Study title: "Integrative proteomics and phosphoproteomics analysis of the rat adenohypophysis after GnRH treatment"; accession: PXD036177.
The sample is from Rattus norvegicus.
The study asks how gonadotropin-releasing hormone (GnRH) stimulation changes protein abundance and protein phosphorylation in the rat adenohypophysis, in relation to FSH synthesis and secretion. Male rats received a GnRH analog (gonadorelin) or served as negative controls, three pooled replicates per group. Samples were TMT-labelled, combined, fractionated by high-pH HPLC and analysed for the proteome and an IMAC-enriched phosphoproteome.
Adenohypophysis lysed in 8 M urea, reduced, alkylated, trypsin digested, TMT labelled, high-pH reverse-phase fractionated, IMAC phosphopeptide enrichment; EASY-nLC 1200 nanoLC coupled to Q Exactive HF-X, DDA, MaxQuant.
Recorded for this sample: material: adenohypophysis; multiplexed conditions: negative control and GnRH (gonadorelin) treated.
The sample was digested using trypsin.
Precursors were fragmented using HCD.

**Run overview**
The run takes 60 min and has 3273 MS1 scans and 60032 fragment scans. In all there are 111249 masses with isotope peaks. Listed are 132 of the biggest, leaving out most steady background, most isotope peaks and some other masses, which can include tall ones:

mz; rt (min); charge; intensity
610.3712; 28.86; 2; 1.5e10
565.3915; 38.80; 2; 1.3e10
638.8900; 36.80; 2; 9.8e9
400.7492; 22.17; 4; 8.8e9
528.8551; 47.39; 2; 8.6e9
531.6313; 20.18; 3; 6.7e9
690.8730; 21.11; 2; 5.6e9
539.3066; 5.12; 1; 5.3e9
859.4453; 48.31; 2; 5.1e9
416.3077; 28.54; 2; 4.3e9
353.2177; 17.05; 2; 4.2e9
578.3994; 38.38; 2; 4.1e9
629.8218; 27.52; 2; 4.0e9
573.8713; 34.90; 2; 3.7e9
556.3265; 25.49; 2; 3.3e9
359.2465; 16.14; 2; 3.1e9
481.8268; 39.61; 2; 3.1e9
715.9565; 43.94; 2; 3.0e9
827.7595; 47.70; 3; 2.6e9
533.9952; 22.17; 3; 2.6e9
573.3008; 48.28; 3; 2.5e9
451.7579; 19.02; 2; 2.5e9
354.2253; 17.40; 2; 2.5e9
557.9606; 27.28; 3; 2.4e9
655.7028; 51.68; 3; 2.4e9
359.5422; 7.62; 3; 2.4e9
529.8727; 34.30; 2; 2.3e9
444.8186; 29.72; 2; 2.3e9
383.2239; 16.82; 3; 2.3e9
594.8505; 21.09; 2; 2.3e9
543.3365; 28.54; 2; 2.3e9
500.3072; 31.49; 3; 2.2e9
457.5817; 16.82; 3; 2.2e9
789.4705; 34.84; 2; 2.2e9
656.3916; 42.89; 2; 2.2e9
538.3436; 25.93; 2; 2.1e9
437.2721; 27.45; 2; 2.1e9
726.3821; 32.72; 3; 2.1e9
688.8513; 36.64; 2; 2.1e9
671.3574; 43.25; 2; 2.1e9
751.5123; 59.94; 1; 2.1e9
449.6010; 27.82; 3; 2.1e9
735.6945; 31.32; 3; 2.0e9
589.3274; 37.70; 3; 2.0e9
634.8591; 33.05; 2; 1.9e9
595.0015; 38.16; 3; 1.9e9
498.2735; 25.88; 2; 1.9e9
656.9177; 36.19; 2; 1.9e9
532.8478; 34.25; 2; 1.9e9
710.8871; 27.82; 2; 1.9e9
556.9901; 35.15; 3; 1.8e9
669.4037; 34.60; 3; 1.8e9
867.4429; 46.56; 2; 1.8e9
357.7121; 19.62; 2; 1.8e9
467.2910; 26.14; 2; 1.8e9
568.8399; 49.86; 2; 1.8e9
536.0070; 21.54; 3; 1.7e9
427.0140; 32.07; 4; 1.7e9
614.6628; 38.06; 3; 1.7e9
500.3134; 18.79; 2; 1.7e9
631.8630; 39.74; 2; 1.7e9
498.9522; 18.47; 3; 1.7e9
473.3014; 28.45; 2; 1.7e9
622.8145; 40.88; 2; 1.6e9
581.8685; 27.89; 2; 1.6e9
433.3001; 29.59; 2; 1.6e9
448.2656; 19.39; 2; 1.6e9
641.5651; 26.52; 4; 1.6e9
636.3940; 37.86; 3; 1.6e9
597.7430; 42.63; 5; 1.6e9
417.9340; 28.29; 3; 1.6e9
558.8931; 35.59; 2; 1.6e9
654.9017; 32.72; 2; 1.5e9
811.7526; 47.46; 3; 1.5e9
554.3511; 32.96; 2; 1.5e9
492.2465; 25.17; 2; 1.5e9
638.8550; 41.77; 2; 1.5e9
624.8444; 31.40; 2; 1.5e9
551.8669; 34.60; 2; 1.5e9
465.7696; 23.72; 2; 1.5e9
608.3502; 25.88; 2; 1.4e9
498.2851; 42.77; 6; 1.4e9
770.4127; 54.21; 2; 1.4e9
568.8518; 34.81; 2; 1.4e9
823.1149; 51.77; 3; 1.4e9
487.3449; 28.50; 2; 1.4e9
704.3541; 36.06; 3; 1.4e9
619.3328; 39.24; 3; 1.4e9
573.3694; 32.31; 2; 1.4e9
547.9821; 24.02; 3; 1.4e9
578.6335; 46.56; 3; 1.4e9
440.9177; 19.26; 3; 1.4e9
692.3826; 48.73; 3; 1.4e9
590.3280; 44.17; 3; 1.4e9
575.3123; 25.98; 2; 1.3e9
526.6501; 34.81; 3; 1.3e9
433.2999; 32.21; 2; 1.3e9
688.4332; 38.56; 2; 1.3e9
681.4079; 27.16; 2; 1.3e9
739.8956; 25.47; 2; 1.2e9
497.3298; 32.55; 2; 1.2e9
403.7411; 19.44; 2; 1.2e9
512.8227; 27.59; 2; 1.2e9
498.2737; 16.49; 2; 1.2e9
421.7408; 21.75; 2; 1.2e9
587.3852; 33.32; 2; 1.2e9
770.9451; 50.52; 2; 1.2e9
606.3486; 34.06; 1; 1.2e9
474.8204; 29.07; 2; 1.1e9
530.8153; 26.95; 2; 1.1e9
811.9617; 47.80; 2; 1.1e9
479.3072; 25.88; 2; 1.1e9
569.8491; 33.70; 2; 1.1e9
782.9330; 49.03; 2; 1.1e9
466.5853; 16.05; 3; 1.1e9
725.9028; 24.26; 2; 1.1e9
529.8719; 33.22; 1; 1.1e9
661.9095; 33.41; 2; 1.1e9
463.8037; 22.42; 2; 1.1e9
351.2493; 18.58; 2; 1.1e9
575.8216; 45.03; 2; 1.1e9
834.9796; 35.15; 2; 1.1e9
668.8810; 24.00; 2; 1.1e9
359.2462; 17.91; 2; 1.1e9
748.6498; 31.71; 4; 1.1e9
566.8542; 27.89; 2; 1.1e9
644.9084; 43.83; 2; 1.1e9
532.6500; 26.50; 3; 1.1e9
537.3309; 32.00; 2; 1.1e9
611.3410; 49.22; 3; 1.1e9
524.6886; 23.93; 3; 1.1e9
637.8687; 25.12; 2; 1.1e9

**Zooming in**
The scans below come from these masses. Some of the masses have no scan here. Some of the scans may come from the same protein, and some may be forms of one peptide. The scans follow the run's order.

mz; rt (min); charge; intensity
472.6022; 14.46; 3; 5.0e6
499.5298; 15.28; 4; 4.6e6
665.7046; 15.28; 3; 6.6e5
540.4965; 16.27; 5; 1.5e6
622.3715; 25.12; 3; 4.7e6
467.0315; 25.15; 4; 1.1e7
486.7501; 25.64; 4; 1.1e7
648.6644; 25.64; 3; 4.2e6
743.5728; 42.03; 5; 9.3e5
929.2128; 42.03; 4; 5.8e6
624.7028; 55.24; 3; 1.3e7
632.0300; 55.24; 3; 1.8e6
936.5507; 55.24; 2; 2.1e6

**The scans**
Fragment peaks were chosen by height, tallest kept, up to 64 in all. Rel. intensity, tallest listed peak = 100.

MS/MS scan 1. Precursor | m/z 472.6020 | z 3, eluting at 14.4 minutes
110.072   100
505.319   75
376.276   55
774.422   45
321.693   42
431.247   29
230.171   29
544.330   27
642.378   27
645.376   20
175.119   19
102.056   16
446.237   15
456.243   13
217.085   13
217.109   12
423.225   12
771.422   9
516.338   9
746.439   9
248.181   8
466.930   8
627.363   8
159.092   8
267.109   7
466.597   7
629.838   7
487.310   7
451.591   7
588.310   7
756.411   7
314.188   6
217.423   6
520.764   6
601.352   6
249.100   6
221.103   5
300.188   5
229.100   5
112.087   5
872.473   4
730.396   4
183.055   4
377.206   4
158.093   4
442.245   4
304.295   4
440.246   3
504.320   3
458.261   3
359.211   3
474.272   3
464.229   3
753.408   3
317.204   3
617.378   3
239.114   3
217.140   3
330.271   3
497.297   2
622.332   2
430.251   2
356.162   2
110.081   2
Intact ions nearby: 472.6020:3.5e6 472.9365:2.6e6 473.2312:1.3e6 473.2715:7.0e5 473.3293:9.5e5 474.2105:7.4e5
Assignments: y1 = 376.276, y2 = 505.319, y3 = 642.378, y3(2+) = 321.693, y4 = 771.422, y5 = 872.473, b1 = 317.204, b2 = 431.247, b3 = 544.330, b4 = 645.376, b5 = 774.422, b6(2+) = 456.243, b7(2+) = 520.764, y2-H2O = 487.310, y4-H2O = 753.408, y4-H2O(2+) = 377.206, b4-H2O = 627.363, b5-H2O = 756.411, a3 = 516.338, precursor-H2O(3+) = 466.597, precursor-NH3(3+) = 466.930, EH-CO internal = 239.114, EH-H2O internal = 249.100, EH internal = 267.109, Imm-E = 102.056, Imm-H = 110.072, whole tag = 230.171
Assignment: (tmt)-SNLTEHEK(tmt)
Conf.: confident

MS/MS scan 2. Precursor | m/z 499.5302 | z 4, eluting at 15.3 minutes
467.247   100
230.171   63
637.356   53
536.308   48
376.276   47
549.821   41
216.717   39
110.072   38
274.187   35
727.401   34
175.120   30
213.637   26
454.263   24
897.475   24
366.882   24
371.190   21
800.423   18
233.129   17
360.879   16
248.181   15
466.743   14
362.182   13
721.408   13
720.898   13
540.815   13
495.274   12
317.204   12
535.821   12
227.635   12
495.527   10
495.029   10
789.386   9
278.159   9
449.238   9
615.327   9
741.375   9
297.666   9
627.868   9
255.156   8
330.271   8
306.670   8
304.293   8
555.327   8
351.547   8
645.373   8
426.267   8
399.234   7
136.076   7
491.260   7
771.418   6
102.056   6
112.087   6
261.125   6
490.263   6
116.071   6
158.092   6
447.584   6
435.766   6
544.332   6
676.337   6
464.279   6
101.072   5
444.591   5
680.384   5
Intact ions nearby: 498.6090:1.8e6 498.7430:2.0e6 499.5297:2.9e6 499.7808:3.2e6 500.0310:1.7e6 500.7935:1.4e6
Assignments: y1 = 376.276, y2 = 536.308, y3 = 637.356, y4 = 800.423, y5 = 897.475, y5(2+) = 449.238, y6(2+) = 627.868, y8(2+) = 720.898, y9(2+) = 771.418, b1 = 317.204, b2 = 454.263, b2(2+) = 227.635, b3(2+) = 278.159, b4(2+) = 306.670, b5 = 741.375, b5(2+) = 371.190, b6(2+) = 549.821, b6(3+) = 366.882, b7(3+) = 399.234, b4-H2O(2+) = 297.666, b5-H2O(2+) = 362.182, b6-H2O(2+) = 540.815, a2 = 426.267, precursor-H2O(4+) = 495.029, precursor-NH3(4+) = 495.274, PY-CO internal = 233.129, PY internal = 261.125, GEK(tmt) internal = 544.332, Imm-E = 102.056, Imm-H = 110.072, Imm-Y = 136.076, whole tag = 230.171, precursor-NH3(4+) isotope = 495.527
Assignment: (tmt)-SHTGEK(tmt)PYTC(cam)K(tmt)
Conf.: confident

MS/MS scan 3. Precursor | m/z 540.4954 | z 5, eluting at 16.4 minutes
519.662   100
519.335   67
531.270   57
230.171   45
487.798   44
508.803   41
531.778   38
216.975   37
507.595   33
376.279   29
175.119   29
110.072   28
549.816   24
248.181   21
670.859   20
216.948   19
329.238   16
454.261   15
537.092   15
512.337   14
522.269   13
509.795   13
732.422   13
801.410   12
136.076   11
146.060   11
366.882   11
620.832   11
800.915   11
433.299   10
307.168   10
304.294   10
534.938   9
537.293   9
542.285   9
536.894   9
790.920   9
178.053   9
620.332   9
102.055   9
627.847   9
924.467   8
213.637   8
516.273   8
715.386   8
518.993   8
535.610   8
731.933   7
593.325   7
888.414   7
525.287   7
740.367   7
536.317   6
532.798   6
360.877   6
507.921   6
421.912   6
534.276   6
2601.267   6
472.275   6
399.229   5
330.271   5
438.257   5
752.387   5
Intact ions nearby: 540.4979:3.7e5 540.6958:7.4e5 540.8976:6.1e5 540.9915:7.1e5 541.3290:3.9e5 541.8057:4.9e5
Compared with scan 2, this peptide measures about 703.35 Da heavier. Shared peaks include that scan's b2, b6(2+), b6(3+), b7(3+) and y1. Shifted by that mass, divided by the ion's charge: that scan's y5(2+) to 800.915 (y9(2+) here).
Assignments: y1 = 376.279, y2 = 433.299, y3 = 593.325, y6(2+) = 620.332, y7(2+) = 670.859, y8(2+) = 752.387, y9(2+) = 800.915, y9(3+) = 534.276, y12(3+) = 715.386, b2 = 454.261, b6(2+) = 549.816, b6(3+) = 366.882, b7(3+) = 399.229, b3-H2O = 537.293, b10-H2O(2+) = 801.410, precursor-H2O(5+) = 536.894, precursor-NH3(5+) = 537.092, Imm-E = 102.055, Imm-H = 110.072, Imm-Y = 136.076, whole tag = 230.171, y6(2+) isotope = 620.832
Assignment: (tmt)-SHTGEK(tmt)PYTC(cam)K(tmt)EC(cam)GK(tmt)
Conf.: confident

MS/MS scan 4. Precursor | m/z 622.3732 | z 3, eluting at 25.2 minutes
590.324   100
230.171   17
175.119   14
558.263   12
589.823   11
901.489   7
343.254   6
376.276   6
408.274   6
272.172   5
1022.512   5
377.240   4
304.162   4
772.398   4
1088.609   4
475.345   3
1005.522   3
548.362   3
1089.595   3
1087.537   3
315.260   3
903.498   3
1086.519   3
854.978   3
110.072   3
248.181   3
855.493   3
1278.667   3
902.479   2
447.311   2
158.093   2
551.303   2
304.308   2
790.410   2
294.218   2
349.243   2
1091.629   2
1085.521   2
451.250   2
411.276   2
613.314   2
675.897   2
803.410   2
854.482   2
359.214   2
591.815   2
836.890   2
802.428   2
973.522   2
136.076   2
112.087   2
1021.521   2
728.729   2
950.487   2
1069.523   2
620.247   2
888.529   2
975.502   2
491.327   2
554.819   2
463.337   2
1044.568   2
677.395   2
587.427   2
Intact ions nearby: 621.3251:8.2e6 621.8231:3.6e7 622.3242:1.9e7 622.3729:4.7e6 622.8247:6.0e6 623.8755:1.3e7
Assignments: y1 = 175.119, y8 = 973.522, y9 = 1044.568, y11 = 1278.667, b1 = 587.427, b1(2+) = 294.218, b3(2+) = 411.276, b6(2+) = 554.819, b8(2+) = 675.897, y1-NH3 = 158.093, b6-NH3 = 1091.629, Imm-H = 110.072, Imm-R-NH3 = 112.087, whole tag = 230.171
Assignment: (tmt)-K(tmt)PHAESLELQVR
Conf.: probable

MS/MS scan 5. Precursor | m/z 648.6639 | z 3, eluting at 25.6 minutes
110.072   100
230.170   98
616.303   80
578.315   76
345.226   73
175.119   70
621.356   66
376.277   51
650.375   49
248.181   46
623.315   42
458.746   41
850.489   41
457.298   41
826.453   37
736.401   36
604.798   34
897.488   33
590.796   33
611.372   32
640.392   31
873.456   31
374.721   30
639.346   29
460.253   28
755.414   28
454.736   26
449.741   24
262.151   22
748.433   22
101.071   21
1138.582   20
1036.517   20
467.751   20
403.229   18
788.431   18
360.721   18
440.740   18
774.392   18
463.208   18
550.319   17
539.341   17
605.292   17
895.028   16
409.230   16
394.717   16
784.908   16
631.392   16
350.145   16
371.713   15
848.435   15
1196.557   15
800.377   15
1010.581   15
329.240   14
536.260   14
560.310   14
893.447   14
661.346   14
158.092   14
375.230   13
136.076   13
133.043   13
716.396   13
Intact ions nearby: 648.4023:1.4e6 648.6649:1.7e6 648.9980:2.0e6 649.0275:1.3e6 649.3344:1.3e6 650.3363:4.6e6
Assignments: y1 = 175.119, y3 = 345.226, y4 = 460.253, y5 = 623.315, y6 = 736.401, y7 = 873.456, y8 = 1036.517, y9 = 1196.557, b1 = 329.240, b2 = 457.298, b4 = 611.372, b5 = 748.433, b5(2+) = 374.721, b6(2+) = 454.736, b8(2+) = 604.798, b9(2+) = 661.346, b11(2+) = 800.377, y1-NH3 = 158.092, Imm-Q = 101.071, Imm-H = 110.072, Imm-C(cam) = 133.043, Imm-Y = 136.076, whole tag = 230.170
Assignment: (tmt)-VQPGHC(cam)YHLYN(deam)GLR
Conf.: confident

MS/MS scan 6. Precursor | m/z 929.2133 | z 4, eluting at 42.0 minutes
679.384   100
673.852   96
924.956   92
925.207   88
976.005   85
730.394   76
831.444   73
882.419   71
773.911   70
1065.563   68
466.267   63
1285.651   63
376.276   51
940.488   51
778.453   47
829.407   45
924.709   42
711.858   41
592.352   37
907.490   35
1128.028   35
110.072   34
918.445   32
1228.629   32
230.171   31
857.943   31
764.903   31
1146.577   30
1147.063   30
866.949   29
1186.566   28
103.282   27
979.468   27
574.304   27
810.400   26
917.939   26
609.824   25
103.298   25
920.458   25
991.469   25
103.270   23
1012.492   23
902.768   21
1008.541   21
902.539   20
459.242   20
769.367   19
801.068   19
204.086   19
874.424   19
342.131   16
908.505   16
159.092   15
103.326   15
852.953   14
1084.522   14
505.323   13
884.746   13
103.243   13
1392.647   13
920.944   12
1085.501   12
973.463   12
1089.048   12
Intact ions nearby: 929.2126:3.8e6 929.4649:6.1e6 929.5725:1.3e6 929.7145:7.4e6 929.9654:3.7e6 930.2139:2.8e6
Assignments: y1 = 376.276, y2 = 505.323, y3 = 592.352, y4 = 679.384, y5 = 778.453, y6 = 907.490, y7 = 1008.541, y8 = 1065.563, y9 = 1228.629, y10 = 1285.651, y11(2+) = 711.858, y12(2+) = 769.367, y14(2+) = 882.419, y15(2+) = 917.939, y16(2+) = 991.469, y17(2+) = 1084.522, y18(2+) = 1128.028, b2 = 459.242, b4(2+) = 466.267, b6(2+) = 574.304, b7(2+) = 609.824, b8(2+) = 673.852, b9(2+) = 730.394, b10(2+) = 773.911, b11(2+) = 866.949, b12(2+) = 940.488, b13(2+) = 976.005, b15(2+) = 1089.048, b17(3+) = 810.400, b18(3+) = 829.407, b20(3+) = 902.768, b22(3+) = 979.468, b23(3+) = 1012.492, b10-H2O(2+) = 764.903, b11-H2O(2+) = 857.943, precursor-H2O(4+) = 924.709, precursor-NH3(4+) = 924.956, PED internal = 342.131, Imm-H = 110.072, Imm-W = 159.092, whole tag = 230.171, y15(2+) isotope = 918.445, precursor-NH3(4+) isotope = 925.207
Assignment: (tmt)-NDK(tmt)DSEAQISWFAPEDHGYGTEVSSEK(tmt)
Conf.: confident

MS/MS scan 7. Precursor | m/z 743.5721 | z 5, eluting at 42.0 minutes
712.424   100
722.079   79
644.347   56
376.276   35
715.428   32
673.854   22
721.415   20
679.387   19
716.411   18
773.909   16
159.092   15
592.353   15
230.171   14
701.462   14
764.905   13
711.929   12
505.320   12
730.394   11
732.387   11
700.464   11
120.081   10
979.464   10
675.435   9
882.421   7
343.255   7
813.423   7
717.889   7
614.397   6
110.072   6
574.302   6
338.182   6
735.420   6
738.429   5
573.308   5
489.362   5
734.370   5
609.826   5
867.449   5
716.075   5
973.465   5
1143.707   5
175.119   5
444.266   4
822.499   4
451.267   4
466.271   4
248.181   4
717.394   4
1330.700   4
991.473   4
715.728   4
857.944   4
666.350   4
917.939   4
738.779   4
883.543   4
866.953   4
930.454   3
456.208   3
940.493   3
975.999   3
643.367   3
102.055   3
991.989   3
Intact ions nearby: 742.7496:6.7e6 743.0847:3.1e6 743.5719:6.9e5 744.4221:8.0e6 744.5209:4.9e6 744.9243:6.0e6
The same neutral mass as scan 6, at another charge and at about the same time. Recurring here: scan 6's b22(3+), y1, y2, y3, y4, y14(2+), y15(2+) and y16(2+).
Assignments: y1 = 376.276, y2 = 505.320, y3 = 592.353, y4 = 679.387, y14(2+) = 882.421, y15(2+) = 917.939, y16(2+) = 991.473, b4(2+) = 466.271, b6(2+) = 574.302, b7(2+) = 609.826, b8(2+) = 673.854, b9(2+) = 730.394, b10(2+) = 773.909, b11(2+) = 866.953, b12(2+) = 940.493, b13(2+) = 975.999, b22(3+) = 979.464, b10-H2O(2+) = 764.905, b11-H2O(2+) = 857.944, Imm-E = 102.055, Imm-H = 110.072, Imm-F = 120.081, Imm-W = 159.092, whole tag = 230.171, b11(2+) isotope = 867.449
Assignment: (tmt)-NDK(tmt)DSEAQISWFAPEDHGYGTEVSSEK(tmt)
Conf.: confident

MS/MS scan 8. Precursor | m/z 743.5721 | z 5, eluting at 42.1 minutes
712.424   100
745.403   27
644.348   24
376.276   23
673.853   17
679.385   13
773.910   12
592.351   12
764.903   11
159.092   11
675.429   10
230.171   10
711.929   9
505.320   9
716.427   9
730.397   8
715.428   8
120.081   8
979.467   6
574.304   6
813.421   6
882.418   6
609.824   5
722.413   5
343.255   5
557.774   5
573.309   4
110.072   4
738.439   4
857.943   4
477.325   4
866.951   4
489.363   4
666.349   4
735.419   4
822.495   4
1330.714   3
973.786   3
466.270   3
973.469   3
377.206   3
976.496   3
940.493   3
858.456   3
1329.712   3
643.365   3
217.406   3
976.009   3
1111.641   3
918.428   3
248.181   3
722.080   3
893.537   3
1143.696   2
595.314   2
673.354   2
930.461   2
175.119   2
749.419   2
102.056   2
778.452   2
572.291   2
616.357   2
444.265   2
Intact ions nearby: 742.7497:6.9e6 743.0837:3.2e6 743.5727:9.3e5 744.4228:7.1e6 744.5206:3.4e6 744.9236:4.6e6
Same precursor as scan 7 and at about the same time. Recurring here: that scan's b12(2+), b13(2+), b22(3+), y1, y2, y3, y4 and y14(2+).
Assignments: y1 = 376.276, y2 = 505.320, y3 = 592.351, y4 = 679.385, y5 = 778.452, y14(2+) = 882.418, b4(2+) = 466.270, b6(2+) = 574.304, b7(2+) = 609.824, b8(2+) = 673.853, b9(2+) = 730.397, b10(2+) = 773.910, b11(2+) = 866.951, b12(2+) = 940.493, b13(2+) = 976.009, b22(3+) = 979.467, b10-H2O(2+) = 764.903, b11-H2O(2+) = 857.943, Imm-E = 102.056, Imm-H = 110.072, Imm-F = 120.081, Imm-W = 159.092, whole tag = 230.171
Assignment: (tmt)-NDK(tmt)DSEAQISWFAPEDHGYGTEVSSEK(tmt)
Conf.: confident
Looks chimeric with: (tmt)-M(ox)FAAFPTTK(tmt), 2+, precursor 744.42. Ions: y2 = 477.325, b3 = 595.314, b4 = 666.349, y4 = 675.429, b5 = 813.421, y5 = 822.495, y6 = 893.537, y8 = 1111.641

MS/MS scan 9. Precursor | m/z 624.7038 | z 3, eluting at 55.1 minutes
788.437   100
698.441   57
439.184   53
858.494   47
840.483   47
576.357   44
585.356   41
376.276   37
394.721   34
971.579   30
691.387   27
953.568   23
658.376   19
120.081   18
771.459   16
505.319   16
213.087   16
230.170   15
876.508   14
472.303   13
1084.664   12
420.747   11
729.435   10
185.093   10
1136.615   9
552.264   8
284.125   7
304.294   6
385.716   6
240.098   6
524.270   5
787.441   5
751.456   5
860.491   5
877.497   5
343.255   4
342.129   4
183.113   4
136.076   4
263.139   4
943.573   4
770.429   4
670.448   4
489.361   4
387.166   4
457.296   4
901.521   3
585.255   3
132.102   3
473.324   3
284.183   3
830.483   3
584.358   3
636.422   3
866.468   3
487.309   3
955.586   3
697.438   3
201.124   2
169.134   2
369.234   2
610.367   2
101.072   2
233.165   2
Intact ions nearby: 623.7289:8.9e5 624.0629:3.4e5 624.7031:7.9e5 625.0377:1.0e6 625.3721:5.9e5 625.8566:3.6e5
Assignments: y1 = 376.276, y2 = 505.319, y3 = 576.357, y4 = 691.387, y5 = 788.437, y5(2+) = 394.721, y6 = 901.521, b1 = 343.255, b2 = 472.303, b3 = 658.376, b4 = 771.459, b5 = 858.494, b6 = 971.579, b7 = 1084.664, y2-H2O = 487.309, y5-H2O = 770.429, y5-H2O(2+) = 385.716, b5-H2O = 840.483, b6-H2O = 953.568, LS-H2O internal = 183.113, PD-CO internal = 185.093, LS internal = 201.124, PD internal = 213.087, PDA internal = 284.125, whole tag = 230.170
Assignment: (tmt)-LEWLSLLPDAEK(tmt)
Conf.: confident

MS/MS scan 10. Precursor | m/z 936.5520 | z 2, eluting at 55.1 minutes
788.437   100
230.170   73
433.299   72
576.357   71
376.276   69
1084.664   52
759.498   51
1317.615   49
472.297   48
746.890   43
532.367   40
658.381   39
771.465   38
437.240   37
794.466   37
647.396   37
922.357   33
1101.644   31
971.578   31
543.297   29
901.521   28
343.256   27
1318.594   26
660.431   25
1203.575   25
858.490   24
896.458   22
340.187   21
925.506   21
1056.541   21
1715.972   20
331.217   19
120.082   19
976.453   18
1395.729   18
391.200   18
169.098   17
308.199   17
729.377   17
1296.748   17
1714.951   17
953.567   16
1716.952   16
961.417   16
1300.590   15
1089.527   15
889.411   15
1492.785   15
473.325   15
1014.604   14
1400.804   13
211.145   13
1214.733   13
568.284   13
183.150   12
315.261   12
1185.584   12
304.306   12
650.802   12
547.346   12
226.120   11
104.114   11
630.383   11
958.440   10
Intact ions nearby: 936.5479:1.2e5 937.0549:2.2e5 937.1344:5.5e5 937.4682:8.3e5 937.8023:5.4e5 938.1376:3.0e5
The same neutral mass as scan 9, at another charge and at about the same time. Shared peaks include that scan's b4, b5, b6, b7, y1, y3, y5 and y6.
Assignments: y1 = 376.276, y3 = 576.357, y5 = 788.437, y6 = 901.521, y7 = 1014.604, y8 = 1101.644, y9 = 1214.733, y10 = 1400.804, b1 = 343.256, b2 = 472.297, b3 = 658.381, b4 = 771.465, b5 = 858.490, b6 = 971.578, b7 = 1084.664, b9 = 1296.748, b6-H2O = 953.567, a1 = 315.261, a3 = 630.383, whole tag = 230.170
Assignment: (tmt)-LEWLSLLPDAEK(tmt)
Conf.: confident

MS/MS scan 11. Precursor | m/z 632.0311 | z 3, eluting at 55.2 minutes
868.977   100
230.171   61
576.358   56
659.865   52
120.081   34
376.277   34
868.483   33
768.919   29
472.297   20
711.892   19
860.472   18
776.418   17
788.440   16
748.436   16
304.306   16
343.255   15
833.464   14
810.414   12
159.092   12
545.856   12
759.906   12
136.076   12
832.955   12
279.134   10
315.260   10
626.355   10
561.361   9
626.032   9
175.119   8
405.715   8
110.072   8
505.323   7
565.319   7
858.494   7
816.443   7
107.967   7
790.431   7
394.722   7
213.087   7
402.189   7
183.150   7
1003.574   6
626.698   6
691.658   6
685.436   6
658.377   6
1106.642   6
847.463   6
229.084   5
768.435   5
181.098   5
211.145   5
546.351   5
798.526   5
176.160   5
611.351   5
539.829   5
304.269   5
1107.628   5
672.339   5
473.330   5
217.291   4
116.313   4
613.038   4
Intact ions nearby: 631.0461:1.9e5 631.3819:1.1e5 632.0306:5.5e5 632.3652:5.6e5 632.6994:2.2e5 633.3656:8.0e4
Compared with scan 9, the neutral mass is about 21.98 Da heavier. Recurring here: that scan's b1, b2, b3, b5, y1, y2 and y3. Moved by the same mass, divided by the ion's charge: scan 9's y5 to 810.414, y5(2+) to 405.715.
Assignments: y1 = 376.277, y2 = 505.323, y3 = 576.358, y5 = 810.414, y5(2+) = 405.715, y10(2+) = 711.892, y11(2+) = 776.418, b1 = 343.255, b2 = 472.297, b3 = 658.377, b5 = 858.494, a1 = 315.260, precursor-H2O(3+) = 626.032, precursor-NH3(3+) = 626.355, Imm-W = 159.092, whole tag = 230.171
Assignment: (tmt)-LEWLSLLPDAEK(tmt), carrying a sodium ion in place of a proton (+21.982 Da) at an undetermined site
Conf.: probable

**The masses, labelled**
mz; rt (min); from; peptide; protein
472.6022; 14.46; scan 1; (tmt)-SNLTEHEK(tmt); Znf260
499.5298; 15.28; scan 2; (tmt)-SHTGEK(tmt)PYTC(cam)K(tmt); Znf260
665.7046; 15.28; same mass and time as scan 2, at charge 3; (tmt)-SHTGEK(tmt)PYTC(cam)K(tmt); Znf260
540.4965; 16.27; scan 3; (tmt)-SHTGEK(tmt)PYTC(cam)K(tmt)EC(cam)GK(tmt); Znf260
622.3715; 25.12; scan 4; (tmt)-K(tmt)PHAESLELQVR; Esyt1
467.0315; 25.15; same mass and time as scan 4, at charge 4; (tmt)-K(tmt)PHAESLELQVR; Esyt1
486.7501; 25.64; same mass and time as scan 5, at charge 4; (tmt)-VQPGHC(cam)YHLYN(deam)GLR; Dhx36
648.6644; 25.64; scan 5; (tmt)-VQPGHC(cam)YHLYN(deam)GLR; Dhx36
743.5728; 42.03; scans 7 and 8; (tmt)-NDK(tmt)DSEAQISWFAPEDHGYGTEVSSEK(tmt); Dhx36
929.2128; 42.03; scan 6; (tmt)-NDK(tmt)DSEAQISWFAPEDHGYGTEVSSEK(tmt); Dhx36
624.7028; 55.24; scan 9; (tmt)-LEWLSLLPDAEK(tmt); Esyt1
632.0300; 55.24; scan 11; (tmt)-LEWLSLLPDAEK(tmt) plus a sodium ion in place of a proton (+21.982 Da), site not determined; Esyt1
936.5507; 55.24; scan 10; (tmt)-LEWLSLLPDAEK(tmt); Esyt1

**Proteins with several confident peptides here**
- Scans 1, 2 and 3: 3 peptides of Zinc finger protein 260 (Znf260, Q62981). These scans cover residues 236-250 and 256-263 of its 407 residues.
- Scans 4, 9, 10 and 11: 2 peptides of Extended synaptotagmin-1 (Esyt1, Q9Z1X1). These scans cover residues 438-449 and 844-855 of its 1088 residues.
- Scans 5, 6, 7 and 8: 2 peptides of ATP-dependent DNA/RNA helicase DHX36 (Dhx36, D4A2Z8). These scans cover residues 98-124 and 598-611 of its 1000 residues.